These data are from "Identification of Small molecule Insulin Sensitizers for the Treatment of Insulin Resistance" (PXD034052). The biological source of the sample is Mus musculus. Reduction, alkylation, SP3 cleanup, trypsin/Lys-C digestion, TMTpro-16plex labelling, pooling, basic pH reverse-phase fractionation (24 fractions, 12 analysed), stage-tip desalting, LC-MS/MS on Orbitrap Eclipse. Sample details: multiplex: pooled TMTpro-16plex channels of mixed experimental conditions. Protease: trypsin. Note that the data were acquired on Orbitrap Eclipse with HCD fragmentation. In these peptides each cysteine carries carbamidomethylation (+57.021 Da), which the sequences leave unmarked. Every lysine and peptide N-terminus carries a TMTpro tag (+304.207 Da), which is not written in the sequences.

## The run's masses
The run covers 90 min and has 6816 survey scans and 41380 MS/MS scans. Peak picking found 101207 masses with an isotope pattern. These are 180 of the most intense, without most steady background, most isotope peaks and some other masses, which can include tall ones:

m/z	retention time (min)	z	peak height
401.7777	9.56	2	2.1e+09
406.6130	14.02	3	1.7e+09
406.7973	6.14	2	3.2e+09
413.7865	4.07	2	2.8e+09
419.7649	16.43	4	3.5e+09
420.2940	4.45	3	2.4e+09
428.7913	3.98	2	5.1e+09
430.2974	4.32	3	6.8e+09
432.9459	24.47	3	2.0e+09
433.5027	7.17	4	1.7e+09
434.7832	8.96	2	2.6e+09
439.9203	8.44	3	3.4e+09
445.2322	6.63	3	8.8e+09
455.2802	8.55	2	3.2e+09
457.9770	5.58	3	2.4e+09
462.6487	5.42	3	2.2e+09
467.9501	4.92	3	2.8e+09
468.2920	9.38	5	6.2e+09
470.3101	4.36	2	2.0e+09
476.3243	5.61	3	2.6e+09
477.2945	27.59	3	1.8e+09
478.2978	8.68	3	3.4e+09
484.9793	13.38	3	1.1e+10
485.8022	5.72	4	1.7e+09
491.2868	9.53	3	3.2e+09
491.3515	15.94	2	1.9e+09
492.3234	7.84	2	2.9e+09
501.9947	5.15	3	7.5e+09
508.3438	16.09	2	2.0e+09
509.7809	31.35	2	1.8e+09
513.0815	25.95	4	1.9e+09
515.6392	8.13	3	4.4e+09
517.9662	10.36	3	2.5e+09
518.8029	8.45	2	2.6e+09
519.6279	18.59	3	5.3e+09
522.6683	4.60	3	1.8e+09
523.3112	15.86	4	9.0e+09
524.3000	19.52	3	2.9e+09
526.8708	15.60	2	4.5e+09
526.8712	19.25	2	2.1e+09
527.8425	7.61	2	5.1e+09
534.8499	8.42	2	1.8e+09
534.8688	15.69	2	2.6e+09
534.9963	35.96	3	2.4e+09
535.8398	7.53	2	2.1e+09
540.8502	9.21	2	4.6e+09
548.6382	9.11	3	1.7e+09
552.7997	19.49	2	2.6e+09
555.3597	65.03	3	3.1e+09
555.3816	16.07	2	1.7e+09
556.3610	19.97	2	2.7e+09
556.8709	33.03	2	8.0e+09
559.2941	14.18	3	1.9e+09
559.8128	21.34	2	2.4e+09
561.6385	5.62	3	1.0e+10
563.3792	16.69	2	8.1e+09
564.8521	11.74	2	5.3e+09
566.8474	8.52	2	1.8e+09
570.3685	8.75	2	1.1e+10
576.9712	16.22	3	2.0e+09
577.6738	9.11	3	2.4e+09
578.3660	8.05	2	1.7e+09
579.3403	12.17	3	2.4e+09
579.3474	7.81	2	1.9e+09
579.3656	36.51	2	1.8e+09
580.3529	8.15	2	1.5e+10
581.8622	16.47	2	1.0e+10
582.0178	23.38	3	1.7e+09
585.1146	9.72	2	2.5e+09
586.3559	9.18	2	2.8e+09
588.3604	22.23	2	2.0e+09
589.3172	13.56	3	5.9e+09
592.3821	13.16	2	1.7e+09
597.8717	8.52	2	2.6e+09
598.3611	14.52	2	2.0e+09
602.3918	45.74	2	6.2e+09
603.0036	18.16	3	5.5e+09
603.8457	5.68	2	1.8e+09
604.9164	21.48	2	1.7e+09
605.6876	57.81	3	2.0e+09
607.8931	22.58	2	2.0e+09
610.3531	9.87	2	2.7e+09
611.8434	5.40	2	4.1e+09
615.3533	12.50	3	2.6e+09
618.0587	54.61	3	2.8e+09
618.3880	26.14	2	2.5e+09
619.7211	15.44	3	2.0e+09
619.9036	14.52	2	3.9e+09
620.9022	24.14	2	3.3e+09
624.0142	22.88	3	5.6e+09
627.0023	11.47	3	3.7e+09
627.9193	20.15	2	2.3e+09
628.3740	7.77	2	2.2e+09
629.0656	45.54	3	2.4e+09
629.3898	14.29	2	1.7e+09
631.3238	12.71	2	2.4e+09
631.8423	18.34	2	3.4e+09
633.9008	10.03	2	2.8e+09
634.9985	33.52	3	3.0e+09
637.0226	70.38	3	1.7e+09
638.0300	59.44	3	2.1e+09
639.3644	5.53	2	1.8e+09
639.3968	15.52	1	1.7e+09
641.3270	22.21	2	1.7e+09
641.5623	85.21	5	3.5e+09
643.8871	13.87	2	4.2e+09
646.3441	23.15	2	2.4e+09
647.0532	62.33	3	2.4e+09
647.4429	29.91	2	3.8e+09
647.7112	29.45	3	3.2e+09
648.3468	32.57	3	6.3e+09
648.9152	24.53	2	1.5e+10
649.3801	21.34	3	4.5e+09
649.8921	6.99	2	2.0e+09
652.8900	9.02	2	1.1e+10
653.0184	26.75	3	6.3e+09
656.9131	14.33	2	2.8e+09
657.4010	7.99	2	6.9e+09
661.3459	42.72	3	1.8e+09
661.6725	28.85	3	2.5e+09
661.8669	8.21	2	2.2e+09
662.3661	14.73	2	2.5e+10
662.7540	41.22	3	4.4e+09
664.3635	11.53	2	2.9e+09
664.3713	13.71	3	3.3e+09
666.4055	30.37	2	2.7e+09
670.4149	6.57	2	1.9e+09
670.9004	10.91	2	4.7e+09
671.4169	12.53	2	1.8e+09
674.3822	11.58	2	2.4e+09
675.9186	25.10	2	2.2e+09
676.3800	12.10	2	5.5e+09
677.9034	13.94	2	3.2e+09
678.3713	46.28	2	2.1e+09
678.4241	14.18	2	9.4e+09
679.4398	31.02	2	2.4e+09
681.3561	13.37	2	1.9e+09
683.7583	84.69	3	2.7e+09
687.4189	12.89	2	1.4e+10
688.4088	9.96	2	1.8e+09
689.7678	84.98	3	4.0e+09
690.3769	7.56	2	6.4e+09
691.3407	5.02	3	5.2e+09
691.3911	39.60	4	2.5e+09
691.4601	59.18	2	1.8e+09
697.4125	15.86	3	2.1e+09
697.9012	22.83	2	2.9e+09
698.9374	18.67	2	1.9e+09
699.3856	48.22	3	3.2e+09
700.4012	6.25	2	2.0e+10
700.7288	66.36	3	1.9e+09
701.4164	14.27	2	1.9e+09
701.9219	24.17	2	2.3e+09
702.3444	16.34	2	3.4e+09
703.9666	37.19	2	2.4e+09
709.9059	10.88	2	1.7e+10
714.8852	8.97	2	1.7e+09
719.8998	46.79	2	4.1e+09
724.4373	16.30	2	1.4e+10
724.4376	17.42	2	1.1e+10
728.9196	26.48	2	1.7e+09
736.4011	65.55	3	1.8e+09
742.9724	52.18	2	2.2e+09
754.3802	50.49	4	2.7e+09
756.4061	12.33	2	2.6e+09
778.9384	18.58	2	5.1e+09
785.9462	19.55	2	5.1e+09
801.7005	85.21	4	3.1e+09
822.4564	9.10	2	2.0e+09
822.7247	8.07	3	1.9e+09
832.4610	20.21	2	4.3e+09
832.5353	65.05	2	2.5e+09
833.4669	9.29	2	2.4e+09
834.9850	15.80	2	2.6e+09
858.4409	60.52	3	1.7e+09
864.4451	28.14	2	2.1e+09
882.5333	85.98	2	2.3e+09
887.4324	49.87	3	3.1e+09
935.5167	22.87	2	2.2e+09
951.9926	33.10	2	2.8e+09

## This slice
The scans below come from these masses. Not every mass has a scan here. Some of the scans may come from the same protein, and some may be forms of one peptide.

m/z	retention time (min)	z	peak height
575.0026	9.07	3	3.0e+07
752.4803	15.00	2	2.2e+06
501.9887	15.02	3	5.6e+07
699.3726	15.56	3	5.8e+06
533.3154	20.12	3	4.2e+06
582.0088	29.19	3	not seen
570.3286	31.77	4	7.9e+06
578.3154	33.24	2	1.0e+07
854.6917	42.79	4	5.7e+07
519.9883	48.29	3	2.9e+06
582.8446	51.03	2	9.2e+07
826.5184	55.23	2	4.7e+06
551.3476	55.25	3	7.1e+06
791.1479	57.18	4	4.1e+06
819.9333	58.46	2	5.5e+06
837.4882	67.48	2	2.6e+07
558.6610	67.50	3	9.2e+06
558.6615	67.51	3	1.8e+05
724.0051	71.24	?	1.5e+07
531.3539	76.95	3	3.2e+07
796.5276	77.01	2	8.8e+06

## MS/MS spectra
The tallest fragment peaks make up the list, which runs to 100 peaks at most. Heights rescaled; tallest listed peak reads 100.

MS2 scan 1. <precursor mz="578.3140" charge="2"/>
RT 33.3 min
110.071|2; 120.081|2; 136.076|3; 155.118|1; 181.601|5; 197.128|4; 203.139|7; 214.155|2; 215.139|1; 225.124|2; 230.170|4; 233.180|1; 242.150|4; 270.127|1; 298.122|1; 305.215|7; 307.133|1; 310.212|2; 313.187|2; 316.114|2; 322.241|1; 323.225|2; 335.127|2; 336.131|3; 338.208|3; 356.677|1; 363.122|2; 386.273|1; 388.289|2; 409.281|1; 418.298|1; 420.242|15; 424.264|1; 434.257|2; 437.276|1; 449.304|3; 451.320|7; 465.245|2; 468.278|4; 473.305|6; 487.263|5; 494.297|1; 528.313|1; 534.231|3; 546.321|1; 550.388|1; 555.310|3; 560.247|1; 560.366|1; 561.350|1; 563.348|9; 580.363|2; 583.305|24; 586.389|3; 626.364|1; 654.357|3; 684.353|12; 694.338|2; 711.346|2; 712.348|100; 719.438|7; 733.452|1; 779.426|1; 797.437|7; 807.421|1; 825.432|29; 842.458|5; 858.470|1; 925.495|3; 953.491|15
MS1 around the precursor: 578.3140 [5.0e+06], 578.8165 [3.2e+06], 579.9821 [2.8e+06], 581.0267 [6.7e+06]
Peptide: DYELQLA
Probability correct: 0.95
Protein: Desmoplakin (Dsp, E9Q557)
Matched peaks:
- Imm-Y, 136.076
- y2, 203.139
- internal LQ-CO, 214.155
- internal LQ, 242.150
- whole tag, 305.215
- y3-H2O, 313.187
- b1, 420.242
- a2, 555.310
- b2, 583.305
- a3, 684.353
- b3-H2O, 694.338
- b3, 712.348
- a4, 797.437
- b4-H2O, 807.421
- b4, 825.432
- a5, 925.495
- b5, 953.491

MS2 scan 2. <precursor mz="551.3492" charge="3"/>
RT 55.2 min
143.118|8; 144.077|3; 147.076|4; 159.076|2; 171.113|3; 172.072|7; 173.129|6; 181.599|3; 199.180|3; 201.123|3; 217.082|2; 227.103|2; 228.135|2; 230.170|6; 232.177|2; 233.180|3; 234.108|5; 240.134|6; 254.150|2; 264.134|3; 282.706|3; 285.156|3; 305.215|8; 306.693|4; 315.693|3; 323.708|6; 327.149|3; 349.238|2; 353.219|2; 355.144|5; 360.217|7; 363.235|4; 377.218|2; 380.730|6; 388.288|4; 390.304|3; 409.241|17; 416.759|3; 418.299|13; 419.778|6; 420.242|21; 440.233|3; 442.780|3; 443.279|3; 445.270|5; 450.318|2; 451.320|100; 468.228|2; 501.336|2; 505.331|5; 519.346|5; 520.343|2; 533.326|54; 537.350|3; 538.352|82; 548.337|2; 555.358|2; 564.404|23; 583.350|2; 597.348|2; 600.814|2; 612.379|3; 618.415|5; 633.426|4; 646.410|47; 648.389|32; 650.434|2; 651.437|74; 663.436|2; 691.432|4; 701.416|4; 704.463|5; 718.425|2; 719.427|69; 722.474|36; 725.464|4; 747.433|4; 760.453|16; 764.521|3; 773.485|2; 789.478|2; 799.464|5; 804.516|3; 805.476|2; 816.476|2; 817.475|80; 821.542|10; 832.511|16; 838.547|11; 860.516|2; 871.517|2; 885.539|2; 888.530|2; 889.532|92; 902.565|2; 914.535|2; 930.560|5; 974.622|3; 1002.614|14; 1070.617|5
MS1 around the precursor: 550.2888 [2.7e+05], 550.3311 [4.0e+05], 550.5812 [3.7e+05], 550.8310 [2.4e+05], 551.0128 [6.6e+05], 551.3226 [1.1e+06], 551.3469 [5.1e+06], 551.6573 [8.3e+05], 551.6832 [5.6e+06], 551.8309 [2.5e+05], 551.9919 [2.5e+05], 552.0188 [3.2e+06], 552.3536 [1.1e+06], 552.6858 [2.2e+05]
Peptide: DLINGIASLK
Probability correct: 0.99
Protein: Leukocyte surface antigen CD47 (Cd47, Q61735)
Matched peaks:
- internal GI-CO, 143.118
- internal NG-CO, 144.077
- internal AS, 159.076
- internal GI, 171.113
- internal NG, 172.072
- internal SL-CO, 173.129
- internal SL, 201.123
- internal IN, 228.135
- y2++, 282.706
- internal ING, 285.156
- whole tag, 305.215
- b1, 420.242
- y1, 451.320
- a2, 505.331
- b2, 533.326
- y2, 564.404
- a3, 618.415
- y3-H2O, 633.426
- b3, 646.410
- y3, 651.437
- y4-H2O, 704.463
- y4, 722.474
- b4, 760.453
- a5, 789.478
- b5-H2O, 799.464
- b5, 817.475
- a6, 902.565
- b6, 930.560
- b8-H2O, 1070.617

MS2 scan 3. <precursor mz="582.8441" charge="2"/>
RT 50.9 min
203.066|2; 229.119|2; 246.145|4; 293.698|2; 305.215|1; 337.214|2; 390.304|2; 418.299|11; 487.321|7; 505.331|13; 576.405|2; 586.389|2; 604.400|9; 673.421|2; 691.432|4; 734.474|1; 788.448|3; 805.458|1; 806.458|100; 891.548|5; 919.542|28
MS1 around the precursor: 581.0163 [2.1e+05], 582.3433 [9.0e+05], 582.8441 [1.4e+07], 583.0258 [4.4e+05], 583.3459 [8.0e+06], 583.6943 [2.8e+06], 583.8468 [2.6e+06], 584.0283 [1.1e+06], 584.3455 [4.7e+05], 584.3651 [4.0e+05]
Peptide: ISVSDLIN
Probability correct: 0.99
Protein: Leukocyte surface antigen CD47 (Cd47, Q61735)
Matched peaks:
- internal SD, 203.066
- y2-NH3, 229.119
- y2, 246.145
- whole tag, 305.215
- a1, 390.304
- b1, 418.299
- b2-H2O, 487.321
- b2, 505.331
- a3, 576.405
- b3-H2O, 586.389
- b3, 604.400
- b4-H2O, 673.421
- b4, 691.432
- b5-H2O, 788.448
- b5, 806.458
- a6, 891.548
- b6, 919.542

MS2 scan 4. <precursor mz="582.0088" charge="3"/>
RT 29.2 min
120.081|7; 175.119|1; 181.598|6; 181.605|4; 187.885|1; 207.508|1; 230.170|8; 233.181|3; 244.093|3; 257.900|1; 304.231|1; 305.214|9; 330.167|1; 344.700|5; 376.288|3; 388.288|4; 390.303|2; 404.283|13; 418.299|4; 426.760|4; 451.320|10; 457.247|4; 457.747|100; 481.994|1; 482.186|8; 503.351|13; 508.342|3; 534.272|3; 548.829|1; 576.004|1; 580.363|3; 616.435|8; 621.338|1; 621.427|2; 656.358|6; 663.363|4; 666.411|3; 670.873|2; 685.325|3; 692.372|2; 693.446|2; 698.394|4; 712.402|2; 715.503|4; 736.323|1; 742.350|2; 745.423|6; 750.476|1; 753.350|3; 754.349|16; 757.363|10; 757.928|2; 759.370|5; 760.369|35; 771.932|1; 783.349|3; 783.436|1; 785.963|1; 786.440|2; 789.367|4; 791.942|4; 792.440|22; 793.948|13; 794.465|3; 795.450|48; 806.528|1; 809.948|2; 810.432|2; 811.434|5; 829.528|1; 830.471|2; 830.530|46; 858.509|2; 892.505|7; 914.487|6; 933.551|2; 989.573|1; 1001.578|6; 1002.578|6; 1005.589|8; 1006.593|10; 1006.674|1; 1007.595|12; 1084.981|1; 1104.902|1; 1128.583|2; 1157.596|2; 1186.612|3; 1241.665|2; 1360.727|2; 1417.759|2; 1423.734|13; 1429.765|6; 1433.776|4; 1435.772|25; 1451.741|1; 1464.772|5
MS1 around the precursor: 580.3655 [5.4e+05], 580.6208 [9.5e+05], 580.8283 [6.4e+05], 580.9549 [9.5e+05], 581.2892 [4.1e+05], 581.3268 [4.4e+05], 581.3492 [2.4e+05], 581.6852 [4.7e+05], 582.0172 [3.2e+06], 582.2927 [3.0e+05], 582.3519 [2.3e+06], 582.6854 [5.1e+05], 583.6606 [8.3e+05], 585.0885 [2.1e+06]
Peptide: VVIVDPETNK with a sodium ion in place of a proton (+21.982 Da); the site is not settled
Probability correct: 0.90
Protein: Desmoplakin (Dsp, E9Q557)
Matched peaks:
- whole tag, 305.214
- a1, 376.288
- b1, 404.283
- y1, 451.320
- y5++, 457.747
- b2, 503.351
- prec-H2O+++, 576.004
- b3, 616.435
- y8++, 621.338
- y3, 666.411
- y9++, 670.873
- b4, 715.503
- b5, 830.530
- y5, 914.487
- y7, 1128.583
- y8, 1241.665

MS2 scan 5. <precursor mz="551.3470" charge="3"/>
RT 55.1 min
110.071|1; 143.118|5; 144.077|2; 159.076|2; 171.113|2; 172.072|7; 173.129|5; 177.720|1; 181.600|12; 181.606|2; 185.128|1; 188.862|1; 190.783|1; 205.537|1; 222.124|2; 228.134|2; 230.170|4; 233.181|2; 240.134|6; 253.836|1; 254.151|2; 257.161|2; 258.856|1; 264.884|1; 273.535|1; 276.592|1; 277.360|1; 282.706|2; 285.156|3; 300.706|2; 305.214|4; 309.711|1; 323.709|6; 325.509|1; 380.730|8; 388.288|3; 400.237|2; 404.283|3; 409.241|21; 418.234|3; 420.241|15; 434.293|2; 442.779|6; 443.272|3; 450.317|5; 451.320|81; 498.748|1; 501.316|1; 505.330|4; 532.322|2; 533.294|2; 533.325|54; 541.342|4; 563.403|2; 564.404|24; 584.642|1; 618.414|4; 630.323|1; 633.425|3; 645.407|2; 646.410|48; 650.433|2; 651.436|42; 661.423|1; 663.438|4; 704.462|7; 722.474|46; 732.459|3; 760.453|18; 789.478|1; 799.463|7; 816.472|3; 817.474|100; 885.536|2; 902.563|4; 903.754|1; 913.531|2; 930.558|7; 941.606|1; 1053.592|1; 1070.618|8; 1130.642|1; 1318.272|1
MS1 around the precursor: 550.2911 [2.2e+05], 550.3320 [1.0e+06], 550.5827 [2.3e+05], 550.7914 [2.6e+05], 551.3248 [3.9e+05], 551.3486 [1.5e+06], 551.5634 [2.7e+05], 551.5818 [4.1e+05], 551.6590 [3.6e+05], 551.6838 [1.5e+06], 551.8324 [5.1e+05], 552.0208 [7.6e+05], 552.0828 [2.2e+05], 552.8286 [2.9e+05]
Same precursor as scan 2 and at about the same time. Shared peaks include scan 2's b4, b5, b6, y1, y2, y2++, y3 and y4.
Peptide: DLINGIASLK
Probability correct: 0.99
Protein: Leukocyte surface antigen CD47 (Cd47, Q61735)
Matched peaks:
- internal GI-CO, 143.118
- internal NG-CO, 144.077
- internal AS, 159.076
- internal GI, 171.113
- internal NG, 172.072
- internal IA, 185.128
- internal IN, 228.134
- y2++, 282.706
- internal ING, 285.156
- whole tag, 305.214
- b1, 420.241
- y1-NH3, 434.293
- y1, 451.320
- a2, 505.330
- b2, 533.325
- y2, 564.404
- a3, 618.414
- y3-H2O, 633.425
- b3, 646.410
- y3, 651.436
- y4-H2O, 704.462
- y4, 722.474
- a4, 732.459
- b4, 760.453
- a5, 789.478
- b5-H2O, 799.463
- b5, 817.474
- a6, 902.563
- b6-NH3, 913.531
- b6, 930.558
- b8-H2O, 1070.618

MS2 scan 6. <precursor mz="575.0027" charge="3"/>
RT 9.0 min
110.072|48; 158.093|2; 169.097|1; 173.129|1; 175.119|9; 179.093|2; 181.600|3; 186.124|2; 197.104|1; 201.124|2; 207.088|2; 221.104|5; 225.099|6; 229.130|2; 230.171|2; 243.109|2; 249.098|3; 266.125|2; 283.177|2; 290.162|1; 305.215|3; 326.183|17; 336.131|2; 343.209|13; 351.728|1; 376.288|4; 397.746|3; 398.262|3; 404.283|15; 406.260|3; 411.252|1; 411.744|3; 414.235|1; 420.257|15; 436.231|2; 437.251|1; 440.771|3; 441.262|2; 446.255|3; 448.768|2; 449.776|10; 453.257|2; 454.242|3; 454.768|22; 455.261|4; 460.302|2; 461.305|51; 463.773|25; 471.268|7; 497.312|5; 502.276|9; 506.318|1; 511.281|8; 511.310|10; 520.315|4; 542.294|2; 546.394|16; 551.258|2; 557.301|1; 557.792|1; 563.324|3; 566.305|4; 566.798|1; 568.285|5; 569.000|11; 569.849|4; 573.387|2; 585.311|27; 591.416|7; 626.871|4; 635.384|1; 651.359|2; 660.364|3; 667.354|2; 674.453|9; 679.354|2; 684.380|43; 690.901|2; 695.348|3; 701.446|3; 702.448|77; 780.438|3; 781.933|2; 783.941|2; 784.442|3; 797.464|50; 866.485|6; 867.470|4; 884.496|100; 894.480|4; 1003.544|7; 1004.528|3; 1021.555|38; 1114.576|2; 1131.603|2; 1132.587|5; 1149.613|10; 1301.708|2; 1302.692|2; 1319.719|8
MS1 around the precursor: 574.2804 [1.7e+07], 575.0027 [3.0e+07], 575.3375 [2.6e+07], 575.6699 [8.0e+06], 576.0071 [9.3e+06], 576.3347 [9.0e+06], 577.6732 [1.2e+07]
Peptide: VGIQHSLVNQPAR
Probability correct: 0.99
Protein: Polymerase delta-interacting protein 3 (Poldip3, Q8BG81)
Matched peaks:
- Imm-H, 110.072
- y1-NH3, 158.093
- internal PA, 169.097
- internal SL-CO, 173.129
- y1, 175.119
- internal HS-CO, 197.104
- internal SL, 201.124
- internal HS-H2O, 207.088
- internal HS, 225.099
- y2-NH3, 229.130
- internal NQ, 243.109
- internal QH, 266.125
- whole tag, 305.215
- y3-NH3, 326.183
- y3, 343.209
- a1, 376.288
- b1, 404.283
- b5-H2O++, 411.252
- b5-NH3++, 411.744
- internal SLVN, 414.235
- b5++, 420.257
- internal GIQH, 436.231
- internal HSLV, 437.251
- y4-H2O, 453.257
- y4-NH3, 454.242
- b6-H2O++, 454.768
- b6-NH3++, 455.261
- b2, 461.305
- b6++, 463.773
- y4, 471.268
- y9-H2O++, 502.276
- y9++, 511.281
- b7-H2O++, 511.310
- b7++, 520.315
- a3, 546.394
- y10-H2O++, 566.305
- y10-NH3++, 566.798
- y5-NH3, 568.285
- prec-H2O+++, 569.000
- b8++, 569.849
- y5, 585.311
- b9++, 626.871
- y12-H2O++, 651.359
- y12++, 660.364
- y6-NH3, 667.354
- a4, 674.453
- y6, 684.380
- b10++, 690.901
- b4, 702.448
- y7-NH3, 780.438
- y7, 797.464
- y8-H2O, 866.485
- y8-NH3, 867.470
- y8, 884.496
- y9-H2O, 1003.544
- y9-NH3, 1004.528
- y9, 1021.555
- y10-H2O, 1131.603
- y10-NH3, 1132.587
- y10, 1149.613
- y12-H2O, 1301.708
- y12-NH3, 1302.692
- y12, 1319.719

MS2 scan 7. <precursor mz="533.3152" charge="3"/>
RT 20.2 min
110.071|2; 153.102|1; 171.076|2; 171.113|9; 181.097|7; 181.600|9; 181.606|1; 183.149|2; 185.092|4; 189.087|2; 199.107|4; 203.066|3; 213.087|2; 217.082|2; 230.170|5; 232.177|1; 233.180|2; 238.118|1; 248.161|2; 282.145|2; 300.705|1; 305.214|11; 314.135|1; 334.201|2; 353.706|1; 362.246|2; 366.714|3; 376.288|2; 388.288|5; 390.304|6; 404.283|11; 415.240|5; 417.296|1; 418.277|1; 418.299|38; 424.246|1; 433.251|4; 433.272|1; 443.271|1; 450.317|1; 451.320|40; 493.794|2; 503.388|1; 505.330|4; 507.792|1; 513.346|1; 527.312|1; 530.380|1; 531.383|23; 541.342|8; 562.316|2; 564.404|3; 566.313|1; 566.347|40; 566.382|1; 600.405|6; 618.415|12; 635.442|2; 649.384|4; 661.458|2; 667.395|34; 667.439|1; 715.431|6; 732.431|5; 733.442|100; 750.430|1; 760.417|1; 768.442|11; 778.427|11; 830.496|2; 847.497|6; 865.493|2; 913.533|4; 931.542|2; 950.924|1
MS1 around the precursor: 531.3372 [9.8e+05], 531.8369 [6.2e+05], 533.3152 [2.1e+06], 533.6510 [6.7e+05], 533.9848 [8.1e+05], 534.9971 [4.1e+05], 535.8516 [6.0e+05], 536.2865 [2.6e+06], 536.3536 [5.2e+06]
Peptide: LISDPTTDK
Probability correct: 0.99
Protein: Insulin-degrading enzyme (Ide, Q9JHR7)
Matched peaks:
- internal PT-CO, 171.113
- internal PT-H2O, 181.097
- internal DP-CO, 185.092
- internal TD-CO, 189.087
- internal PT, 199.107
- internal SD, 203.066
- internal DP, 213.087
- internal TD, 217.082
- whole tag, 305.214
- internal DPT, 314.135
- y3++, 334.201
- a1, 390.304
- b1, 418.299
- y5-H2O++, 424.246
- y5++, 433.251
- y1, 451.320
- a2, 503.388
- prec-H2O+++, 527.312
- b2, 531.383
- y2, 566.347
- b3-H2O, 600.405
- b3, 618.415
- y3-H2O, 649.384
- y3, 667.395
- b4-H2O, 715.431
- b4, 733.442
- y4-H2O, 750.430
- y4, 768.442
- b5, 830.496
- y5, 865.493
- b6-H2O, 913.533
- b6, 931.542

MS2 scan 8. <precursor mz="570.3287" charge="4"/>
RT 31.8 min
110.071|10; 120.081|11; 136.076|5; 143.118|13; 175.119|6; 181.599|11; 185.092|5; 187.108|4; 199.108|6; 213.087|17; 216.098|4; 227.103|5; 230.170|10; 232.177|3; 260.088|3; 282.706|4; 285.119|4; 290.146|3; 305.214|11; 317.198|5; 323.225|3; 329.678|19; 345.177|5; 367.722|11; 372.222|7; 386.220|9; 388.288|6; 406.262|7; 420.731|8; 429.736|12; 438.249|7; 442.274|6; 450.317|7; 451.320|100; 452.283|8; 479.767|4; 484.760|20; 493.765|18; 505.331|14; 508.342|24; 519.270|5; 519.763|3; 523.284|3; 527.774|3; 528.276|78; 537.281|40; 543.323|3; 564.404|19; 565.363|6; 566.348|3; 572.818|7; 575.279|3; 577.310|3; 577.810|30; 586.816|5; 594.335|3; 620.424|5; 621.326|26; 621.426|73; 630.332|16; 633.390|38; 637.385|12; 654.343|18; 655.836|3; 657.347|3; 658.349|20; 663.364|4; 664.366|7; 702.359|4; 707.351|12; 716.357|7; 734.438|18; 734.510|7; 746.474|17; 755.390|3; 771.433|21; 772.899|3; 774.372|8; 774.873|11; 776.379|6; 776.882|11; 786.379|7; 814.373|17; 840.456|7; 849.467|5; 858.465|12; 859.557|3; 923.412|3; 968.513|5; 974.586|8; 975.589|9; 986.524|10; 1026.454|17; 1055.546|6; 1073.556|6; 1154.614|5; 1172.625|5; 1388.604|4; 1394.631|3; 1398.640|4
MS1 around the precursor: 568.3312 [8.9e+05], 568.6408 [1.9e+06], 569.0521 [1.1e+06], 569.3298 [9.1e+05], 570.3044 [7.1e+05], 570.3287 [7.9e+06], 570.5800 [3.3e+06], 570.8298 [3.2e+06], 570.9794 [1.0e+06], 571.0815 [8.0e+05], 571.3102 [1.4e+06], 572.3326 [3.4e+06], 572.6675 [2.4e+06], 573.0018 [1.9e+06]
Peptide: HTDISQSVSN(deam)GLIGIK
Probability correct: 0.95
Protein: Anaphase-promoting complex subunit 4 (Anapc4, Q91W96)
Matched peaks:
- Imm-H, 110.071
- internal SV, 187.108
- internal SQ, 216.098
- internal SN(deam)G, 260.088
- y2++, 282.706
- whole tag, 305.214
- b3++, 329.678
- b4++, 386.220
- b5-H2O++, 420.731
- b5++, 429.736
- b1, 442.274
- y1, 451.320
- b6-H2O++, 484.760
- b6++, 493.765
- b7-H2O++, 528.276
- b7++, 537.281
- b2, 543.323
- y2, 564.404
- b8-H2O++, 577.810
- b8++, 586.816
- b9-H2O++, 621.326
- y3, 621.426
- b9++, 630.332
- b3, 658.349
- b11-H2O++, 707.351
- b11++, 716.357
- y4, 734.510
- b4, 771.433
- b12++, 772.899
- b5-H2O, 840.456
- b5, 858.465
- b6-H2O, 968.513
- b6, 986.524
- b7-H2O, 1055.546
- b7, 1073.556
- b8-H2O, 1154.614
- b8, 1172.625

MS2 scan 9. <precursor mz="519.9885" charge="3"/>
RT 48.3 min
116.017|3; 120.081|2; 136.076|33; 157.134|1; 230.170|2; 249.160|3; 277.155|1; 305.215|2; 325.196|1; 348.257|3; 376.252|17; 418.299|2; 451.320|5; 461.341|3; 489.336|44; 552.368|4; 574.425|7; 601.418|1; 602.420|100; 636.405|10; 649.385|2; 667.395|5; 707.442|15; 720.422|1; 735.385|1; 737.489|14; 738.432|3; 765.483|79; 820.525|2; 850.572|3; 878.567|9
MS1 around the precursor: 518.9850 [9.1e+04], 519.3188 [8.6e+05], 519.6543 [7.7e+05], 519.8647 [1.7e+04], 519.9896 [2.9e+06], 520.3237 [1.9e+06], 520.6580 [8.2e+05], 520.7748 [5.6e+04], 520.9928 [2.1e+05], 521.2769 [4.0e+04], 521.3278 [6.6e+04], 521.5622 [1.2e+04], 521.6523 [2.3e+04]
Peptide: LAFALADTK
Probability correct: 0.99
Protein: Anaphase-promoting complex subunit 4 (Anapc4, Q91W96)
Matched peaks:
- Imm-F, 120.081
- whole tag, 305.215
- y3-H2O++, 325.196
- b1, 418.299
- y1, 451.320
- a2, 461.341
- b2, 489.336
- y2, 552.368
- b3, 636.405
- y3-H2O, 649.385
- y3, 667.395
- b4, 707.442
- y4-H2O, 720.422
- y4, 738.432
- b5, 820.525

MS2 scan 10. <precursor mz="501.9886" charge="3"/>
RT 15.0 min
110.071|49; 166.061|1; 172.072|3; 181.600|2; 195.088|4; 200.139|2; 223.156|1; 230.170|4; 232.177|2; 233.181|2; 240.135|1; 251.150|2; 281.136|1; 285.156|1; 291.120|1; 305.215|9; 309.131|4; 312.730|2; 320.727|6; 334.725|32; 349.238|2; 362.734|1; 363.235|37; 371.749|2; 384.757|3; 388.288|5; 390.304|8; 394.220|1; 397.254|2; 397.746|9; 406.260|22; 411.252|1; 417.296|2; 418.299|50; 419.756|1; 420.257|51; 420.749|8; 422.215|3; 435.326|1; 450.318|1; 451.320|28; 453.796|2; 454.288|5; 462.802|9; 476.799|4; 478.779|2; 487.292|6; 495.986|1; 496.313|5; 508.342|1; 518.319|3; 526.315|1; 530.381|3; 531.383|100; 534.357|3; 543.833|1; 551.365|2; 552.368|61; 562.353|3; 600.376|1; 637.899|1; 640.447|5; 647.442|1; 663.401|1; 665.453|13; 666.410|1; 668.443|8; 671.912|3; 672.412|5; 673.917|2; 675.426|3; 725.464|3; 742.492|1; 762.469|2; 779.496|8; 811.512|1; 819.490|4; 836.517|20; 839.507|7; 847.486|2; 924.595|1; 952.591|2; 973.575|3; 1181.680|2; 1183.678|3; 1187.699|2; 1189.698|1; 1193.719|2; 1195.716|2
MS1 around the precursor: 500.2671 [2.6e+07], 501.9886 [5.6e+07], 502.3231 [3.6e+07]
Peptide: LLHGNITK
Probability correct: 0.99
Protein: Insulin-degrading enzyme (Ide, Q9JHR7)
Matched peaks:
- Imm-H, 110.071
- internal GN, 172.072
- internal HG, 195.088
- internal LH-CO, 223.156
- internal LH, 251.150
- internal GNI, 285.156
- whole tag, 305.215
- internal HGN, 309.131
- b3++, 334.725
- b4++, 363.235
- a1, 390.304
- b5-H2O++, 411.252
- b1, 418.299
- b5++, 420.257
- internal LHGN, 422.215
- y1, 451.320
- b6++, 476.799
- y6-NH3++, 478.779
- y6++, 487.292
- prec-H2O+++, 495.986
- prec-NH3+++, 496.313
- b7-H2O++, 518.319
- b2, 531.383
- y2-H2O, 534.357
- y7++, 543.833
- y2, 552.368
- a3, 640.447
- y3-H2O, 647.442
- y3, 665.453
- b3, 668.443
- b4, 725.464
- y4-NH3, 762.469
- y4, 779.496
- a5, 811.512
- y5-NH3, 819.490
- y5, 836.517
- b5, 839.507
- a6, 924.595
- b6, 952.591
- y6, 973.575

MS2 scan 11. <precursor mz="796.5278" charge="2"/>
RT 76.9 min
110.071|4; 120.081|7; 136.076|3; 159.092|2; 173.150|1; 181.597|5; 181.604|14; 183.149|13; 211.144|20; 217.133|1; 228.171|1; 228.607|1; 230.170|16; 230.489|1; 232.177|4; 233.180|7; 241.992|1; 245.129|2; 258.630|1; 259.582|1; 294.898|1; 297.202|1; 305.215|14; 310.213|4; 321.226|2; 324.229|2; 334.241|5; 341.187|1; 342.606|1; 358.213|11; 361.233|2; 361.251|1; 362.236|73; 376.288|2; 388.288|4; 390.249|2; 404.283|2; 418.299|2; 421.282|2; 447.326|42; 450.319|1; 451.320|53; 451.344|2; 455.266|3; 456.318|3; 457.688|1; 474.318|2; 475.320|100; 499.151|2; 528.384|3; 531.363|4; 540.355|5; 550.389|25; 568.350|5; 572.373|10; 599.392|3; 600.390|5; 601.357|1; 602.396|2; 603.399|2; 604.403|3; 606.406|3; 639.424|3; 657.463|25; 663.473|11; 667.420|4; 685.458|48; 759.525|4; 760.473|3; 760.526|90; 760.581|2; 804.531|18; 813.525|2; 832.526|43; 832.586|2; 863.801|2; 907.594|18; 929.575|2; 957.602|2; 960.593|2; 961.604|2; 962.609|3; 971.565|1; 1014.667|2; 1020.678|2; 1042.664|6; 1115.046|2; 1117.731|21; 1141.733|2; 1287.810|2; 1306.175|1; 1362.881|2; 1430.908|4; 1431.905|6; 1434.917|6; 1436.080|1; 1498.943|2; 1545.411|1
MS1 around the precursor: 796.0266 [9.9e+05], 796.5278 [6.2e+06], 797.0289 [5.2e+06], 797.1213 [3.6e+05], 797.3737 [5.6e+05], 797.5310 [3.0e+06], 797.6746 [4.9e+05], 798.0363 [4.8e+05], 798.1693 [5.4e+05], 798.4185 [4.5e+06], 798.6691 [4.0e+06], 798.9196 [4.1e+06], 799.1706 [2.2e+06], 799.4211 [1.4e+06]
Peptide: GLPLFPLVK
Probability correct: 0.99
Protein: Insulin-degrading enzyme (Ide, Q9JHR7)
Matched peaks:
- Imm-F, 120.081
- internal LP-CO, 183.149
- internal LP, 211.144
- internal FP-CO, 217.133
- internal FP, 245.129
- whole tag, 305.215
- internal PLV, 310.213
- internal LPL, 324.229
- a1, 334.241
- internal PLF, 358.213
- b1, 362.236
- a2, 447.326
- y1, 451.320
- internal PLFP, 455.266
- b2, 475.320
- y2, 550.389
- internal PLFPL, 568.350
- b3, 572.373
- a4, 657.463
- y3, 663.473
- internal PLFPLV, 667.420
- b4, 685.458
- y4, 760.526
- a5, 804.531
- b5, 832.526
- y5, 907.594
- b6, 929.575
- a7, 1014.667
- y6, 1020.678
- b7, 1042.664
- y7, 1117.731
- b8, 1141.733

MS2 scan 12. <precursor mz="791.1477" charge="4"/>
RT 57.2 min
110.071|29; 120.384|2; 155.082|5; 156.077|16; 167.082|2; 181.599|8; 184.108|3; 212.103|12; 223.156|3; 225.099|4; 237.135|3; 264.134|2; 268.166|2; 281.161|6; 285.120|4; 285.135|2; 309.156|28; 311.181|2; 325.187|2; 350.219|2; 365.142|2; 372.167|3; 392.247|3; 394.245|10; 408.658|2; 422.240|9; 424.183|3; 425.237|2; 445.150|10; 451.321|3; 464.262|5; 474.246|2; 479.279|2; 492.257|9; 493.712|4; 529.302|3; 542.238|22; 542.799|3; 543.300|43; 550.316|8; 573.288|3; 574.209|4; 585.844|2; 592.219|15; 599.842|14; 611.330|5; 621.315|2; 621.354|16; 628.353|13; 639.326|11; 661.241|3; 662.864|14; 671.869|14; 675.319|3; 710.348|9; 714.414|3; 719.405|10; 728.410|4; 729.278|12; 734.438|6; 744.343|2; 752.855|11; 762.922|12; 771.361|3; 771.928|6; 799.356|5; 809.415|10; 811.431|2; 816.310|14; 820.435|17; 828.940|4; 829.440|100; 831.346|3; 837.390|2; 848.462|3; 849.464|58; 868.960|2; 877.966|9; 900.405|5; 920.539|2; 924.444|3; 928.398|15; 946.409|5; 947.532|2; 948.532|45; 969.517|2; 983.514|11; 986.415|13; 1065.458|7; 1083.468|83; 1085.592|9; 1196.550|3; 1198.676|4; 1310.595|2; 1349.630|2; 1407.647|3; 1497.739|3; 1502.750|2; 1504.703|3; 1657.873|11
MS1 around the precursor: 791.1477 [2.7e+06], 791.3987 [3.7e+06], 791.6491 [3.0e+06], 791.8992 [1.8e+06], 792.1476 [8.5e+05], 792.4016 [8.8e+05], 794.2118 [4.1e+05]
Peptide: SSAALDVHIGSLSDPPNIPGLSHFCEH
Probability correct: 0.99
Protein: Insulin-degrading enzyme (Ide, Q9JHR7)
Matched peaks:
- Imm-H, 110.071
- internal PG, 155.082
- y1, 156.077
- internal PN-CO, 184.108
- internal PN, 212.103
- internal SH, 225.099
- internal VH, 237.135
- internal IPG, 268.166
- y2, 285.120
- internal HF, 285.135
- internal PPN, 309.156
- internal PNI, 325.187
- internal VHI, 350.219
- y5++, 365.142
- internal SHF, 372.167
- b1, 392.247
- y6++, 408.658
- internal PPNI, 422.240
- internal DPPN, 424.183
- y3, 445.150
- b2, 479.279
- internal PGLSH, 492.257
- y8++, 493.712
- y9++, 542.238
- b8++, 543.300
- b3, 550.316
- y4-H2O, 574.209
- y4, 592.219
- b9++, 599.842
- b4, 621.354
- b10++, 628.353
- internal PGLSHF, 639.326
- b11-H2O++, 662.864
- b11++, 671.869
- b12-H2O++, 719.405
- b12++, 728.410
- y5, 729.278
- b5, 734.438
- y13-NH3++, 744.343
- y13++, 752.855
- b13-H2O++, 762.922
- b13++, 771.928
- y6, 816.310
- b14-H2O++, 820.435
- b14++, 829.440
- b6, 849.464
- b15-H2O++, 868.960
- b15++, 877.966
- a7, 920.539
- b7, 948.532
- b17++, 983.514
- y8, 986.415
- y9-H2O, 1065.458
- y9, 1083.468
- b8, 1085.592
- y10, 1196.550
- b9, 1198.676
- y11, 1310.595
- y12, 1407.647
- y13, 1504.703
- b14, 1657.873

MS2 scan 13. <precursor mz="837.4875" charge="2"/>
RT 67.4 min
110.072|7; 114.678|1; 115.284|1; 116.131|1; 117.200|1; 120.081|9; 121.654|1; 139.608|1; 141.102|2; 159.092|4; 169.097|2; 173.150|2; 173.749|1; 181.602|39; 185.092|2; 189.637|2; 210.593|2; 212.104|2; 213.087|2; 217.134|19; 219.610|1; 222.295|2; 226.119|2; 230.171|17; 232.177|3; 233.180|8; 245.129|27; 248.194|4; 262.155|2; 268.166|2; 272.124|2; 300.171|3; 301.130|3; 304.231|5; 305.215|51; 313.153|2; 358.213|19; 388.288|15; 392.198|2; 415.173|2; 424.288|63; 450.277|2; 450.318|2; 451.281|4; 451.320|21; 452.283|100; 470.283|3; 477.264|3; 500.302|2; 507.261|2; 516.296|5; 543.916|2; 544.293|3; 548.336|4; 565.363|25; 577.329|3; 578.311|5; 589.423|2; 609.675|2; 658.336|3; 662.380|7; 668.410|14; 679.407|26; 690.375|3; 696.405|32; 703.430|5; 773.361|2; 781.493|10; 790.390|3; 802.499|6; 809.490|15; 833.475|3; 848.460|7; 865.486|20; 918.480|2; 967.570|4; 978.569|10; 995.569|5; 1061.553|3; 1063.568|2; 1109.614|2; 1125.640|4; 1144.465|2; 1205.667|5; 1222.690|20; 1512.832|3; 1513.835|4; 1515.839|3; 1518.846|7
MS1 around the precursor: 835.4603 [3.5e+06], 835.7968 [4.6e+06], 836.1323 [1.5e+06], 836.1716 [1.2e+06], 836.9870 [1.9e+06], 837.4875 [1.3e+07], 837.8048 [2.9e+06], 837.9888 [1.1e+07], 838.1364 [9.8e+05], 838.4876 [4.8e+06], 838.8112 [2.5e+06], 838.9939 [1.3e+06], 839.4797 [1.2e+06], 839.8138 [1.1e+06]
Peptide: FPFLWNNK
Probability correct: 0.99
Protein: Anaphase-promoting complex subunit 4 (Anapc4, Q91W96)
Matched peaks:
- Imm-F, 120.081
- Imm-W, 159.092
- internal PF-CO, 217.134
- internal PF, 245.129
- internal LW, 300.171
- internal WN, 301.130
- whole tag, 305.215
- internal PFL, 358.213
- internal WNN, 415.173
- a1, 424.288
- y1, 451.320
- b1, 452.283
- internal PFLW, 544.293
- y2-NH3, 548.336
- y2, 565.363
- internal PFLWN, 658.336
- y3-NH3, 662.380
- a3, 668.410
- y3, 679.407
- b3, 696.405
- a4, 781.493
- b4, 809.490
- y4-NH3, 848.460
- y4, 865.486
- a5, 967.570
- y5, 978.569
- b5, 995.569
- b6, 1109.614
- y6, 1125.640
- y7, 1222.690

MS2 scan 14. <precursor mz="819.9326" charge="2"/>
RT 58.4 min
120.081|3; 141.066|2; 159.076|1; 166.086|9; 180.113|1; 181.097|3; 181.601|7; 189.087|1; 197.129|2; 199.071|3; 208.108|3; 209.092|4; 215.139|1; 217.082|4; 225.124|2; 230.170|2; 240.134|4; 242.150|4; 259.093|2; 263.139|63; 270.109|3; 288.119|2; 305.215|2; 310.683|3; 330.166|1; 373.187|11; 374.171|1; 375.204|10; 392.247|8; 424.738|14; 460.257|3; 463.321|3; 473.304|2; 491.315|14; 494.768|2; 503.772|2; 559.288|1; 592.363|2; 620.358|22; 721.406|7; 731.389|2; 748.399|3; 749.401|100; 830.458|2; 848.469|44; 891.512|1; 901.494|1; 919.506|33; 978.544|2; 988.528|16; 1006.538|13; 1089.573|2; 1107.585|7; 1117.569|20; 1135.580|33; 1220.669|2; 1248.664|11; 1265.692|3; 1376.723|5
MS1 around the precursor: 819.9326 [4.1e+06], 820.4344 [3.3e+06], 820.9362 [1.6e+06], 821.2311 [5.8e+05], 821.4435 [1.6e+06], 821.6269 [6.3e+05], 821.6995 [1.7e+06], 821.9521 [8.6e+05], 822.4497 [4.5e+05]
Peptide: SVEEVASEIQPF
Probability correct: 0.99
Protein: Desmoplakin (Dsp, E9Q557)
Matched peaks:
- Imm-F, 120.081
- internal AS-H2O, 141.066
- internal AS, 159.076
- y1, 166.086
- internal SE-CO, 189.087
- internal SE-H2O, 199.071
- internal SE, 217.082
- internal IQ, 242.150
- internal EE, 259.093
- y2, 263.139
- internal ASE-H2O, 270.109
- internal ASE, 288.119
- whole tag, 305.215
- internal SEI, 330.166
- y3-H2O, 373.187
- y3-NH3, 374.171
- b1, 392.247
- a2, 463.321
- b2-H2O, 473.304
- b2, 491.315
- a3, 592.363
- b3, 620.358
- a4, 721.406
- b4-H2O, 731.389
- b4, 749.401
- b5-H2O, 830.458
- b5, 848.469
- a6, 891.512
- b6-H2O, 901.494
- b6, 919.506
- a7, 978.544
- b7-H2O, 988.528
- b7, 1006.538
- a8, 1107.585
- b8-H2O, 1117.569
- b8, 1135.580
- a9, 1220.669
- b9, 1248.664
- b10, 1376.723

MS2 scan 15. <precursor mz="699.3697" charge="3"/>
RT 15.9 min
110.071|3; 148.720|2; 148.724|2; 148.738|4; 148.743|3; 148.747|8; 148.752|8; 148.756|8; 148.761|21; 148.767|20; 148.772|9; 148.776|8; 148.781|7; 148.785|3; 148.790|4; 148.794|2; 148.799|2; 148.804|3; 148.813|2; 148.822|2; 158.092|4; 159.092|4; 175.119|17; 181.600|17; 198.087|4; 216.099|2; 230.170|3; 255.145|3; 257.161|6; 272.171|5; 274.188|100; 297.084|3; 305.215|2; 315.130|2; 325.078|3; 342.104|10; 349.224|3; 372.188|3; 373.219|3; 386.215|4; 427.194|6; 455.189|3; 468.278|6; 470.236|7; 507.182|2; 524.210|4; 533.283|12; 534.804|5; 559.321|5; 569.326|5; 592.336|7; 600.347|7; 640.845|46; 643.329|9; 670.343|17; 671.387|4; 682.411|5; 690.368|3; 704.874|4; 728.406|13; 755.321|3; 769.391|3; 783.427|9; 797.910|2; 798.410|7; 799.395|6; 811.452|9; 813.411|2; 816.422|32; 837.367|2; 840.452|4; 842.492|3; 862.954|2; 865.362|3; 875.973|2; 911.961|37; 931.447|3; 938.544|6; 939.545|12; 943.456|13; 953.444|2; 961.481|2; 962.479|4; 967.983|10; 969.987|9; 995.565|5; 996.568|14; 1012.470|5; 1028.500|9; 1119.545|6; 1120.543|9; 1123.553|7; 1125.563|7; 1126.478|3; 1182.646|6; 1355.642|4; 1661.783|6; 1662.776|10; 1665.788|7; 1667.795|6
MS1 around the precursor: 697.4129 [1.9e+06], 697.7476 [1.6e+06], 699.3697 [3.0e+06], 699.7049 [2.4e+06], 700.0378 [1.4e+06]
Peptide: YTLETRPN(deam)QEGIDVR
Probability correct: 0.99
Protein: Insulin-degrading enzyme (Ide, Q9JHR7)
Matched peaks:
- y1-NH3, 158.092
- y1, 175.119
- y2-NH3, 257.161
- y2, 274.188
- whole tag, 305.215
- internal QEG, 315.130
- y3-NH3, 372.188
- b1, 468.278
- internal TRPN(deam), 470.236
- b6++, 534.804
- y5, 559.321
- b2, 569.326
- b8++, 640.845
- y11++, 643.329
- b3, 682.411
- b9++, 704.874
- b10++, 769.391
- b11++, 797.910
- y7-H2O, 798.410
- y7-NH3, 799.395
- b4, 811.452
- y7, 816.422
- b13++, 911.961
- y8, 931.447
- y9, 1028.500

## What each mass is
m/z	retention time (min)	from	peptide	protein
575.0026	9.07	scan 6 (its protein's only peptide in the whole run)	VGIQHSLVNQPAR	Poldip3 (rests on one peptide)
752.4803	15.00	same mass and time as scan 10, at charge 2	LLHGNITK	Ide
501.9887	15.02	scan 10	LLHGNITK	Ide
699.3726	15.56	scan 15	YTLETRPN(deam)QEGIDVR	Ide
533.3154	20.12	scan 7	LISDPTTDK	Ide
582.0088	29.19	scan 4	VVIVDPETNK + a sodium ion in place of a proton (+21.982 Da) (site open)	Dsp
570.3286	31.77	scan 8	HTDISQSVSN(deam)GLIGIK	Anapc4
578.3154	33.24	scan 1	DYELQLA	Dsp
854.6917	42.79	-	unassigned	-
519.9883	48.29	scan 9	LAFALADTK	Anapc4
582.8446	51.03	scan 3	ISVSDLIN	Cd47
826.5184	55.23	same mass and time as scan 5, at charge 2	DLINGIASLK	Cd47
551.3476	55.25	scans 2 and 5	DLINGIASLK	Cd47
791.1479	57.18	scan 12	SSAALDVHIGSLSDPPNIPGLSHFCEH	Ide
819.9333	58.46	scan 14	SVEEVASEIQPF	Dsp
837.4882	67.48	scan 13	FPFLWNNK	Anapc4
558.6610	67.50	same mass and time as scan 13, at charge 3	FPFLWNNK	Anapc4
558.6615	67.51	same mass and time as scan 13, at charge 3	FPFLWNNK	Anapc4
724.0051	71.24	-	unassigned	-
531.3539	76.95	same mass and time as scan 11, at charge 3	GLPLFPLVK	Ide
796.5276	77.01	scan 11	GLPLFPLVK	Ide

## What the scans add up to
- Scans 1, 4 and 14: 3 peptides of Desmoplakin (Dsp, E9Q557). These scans cover residues 972-978, 2012-2023 and 2478-2487 of its 2883 residues.
- Scans 2, 3 and 5: 2 peptides of Leukocyte surface antigen CD47 (Cd47, Q61735). These scans cover residues 86-99 of its 303 residues.
- Scans 7, 10, 11, 12 and 15: 5 peptides of Insulin-degrading enzyme (Ide, Q9JHR7). These scans cover residues 77-112, 224-238, 728-735 and 1001-1009 of its 1019 residues.
- Scans 8, 9 and 13: 3 peptides of Anaphase-promoting complex subunit 4 (Anapc4, Q91W96). These scans cover residues 80-88, 572-579 and 604-619 of its 807 residues.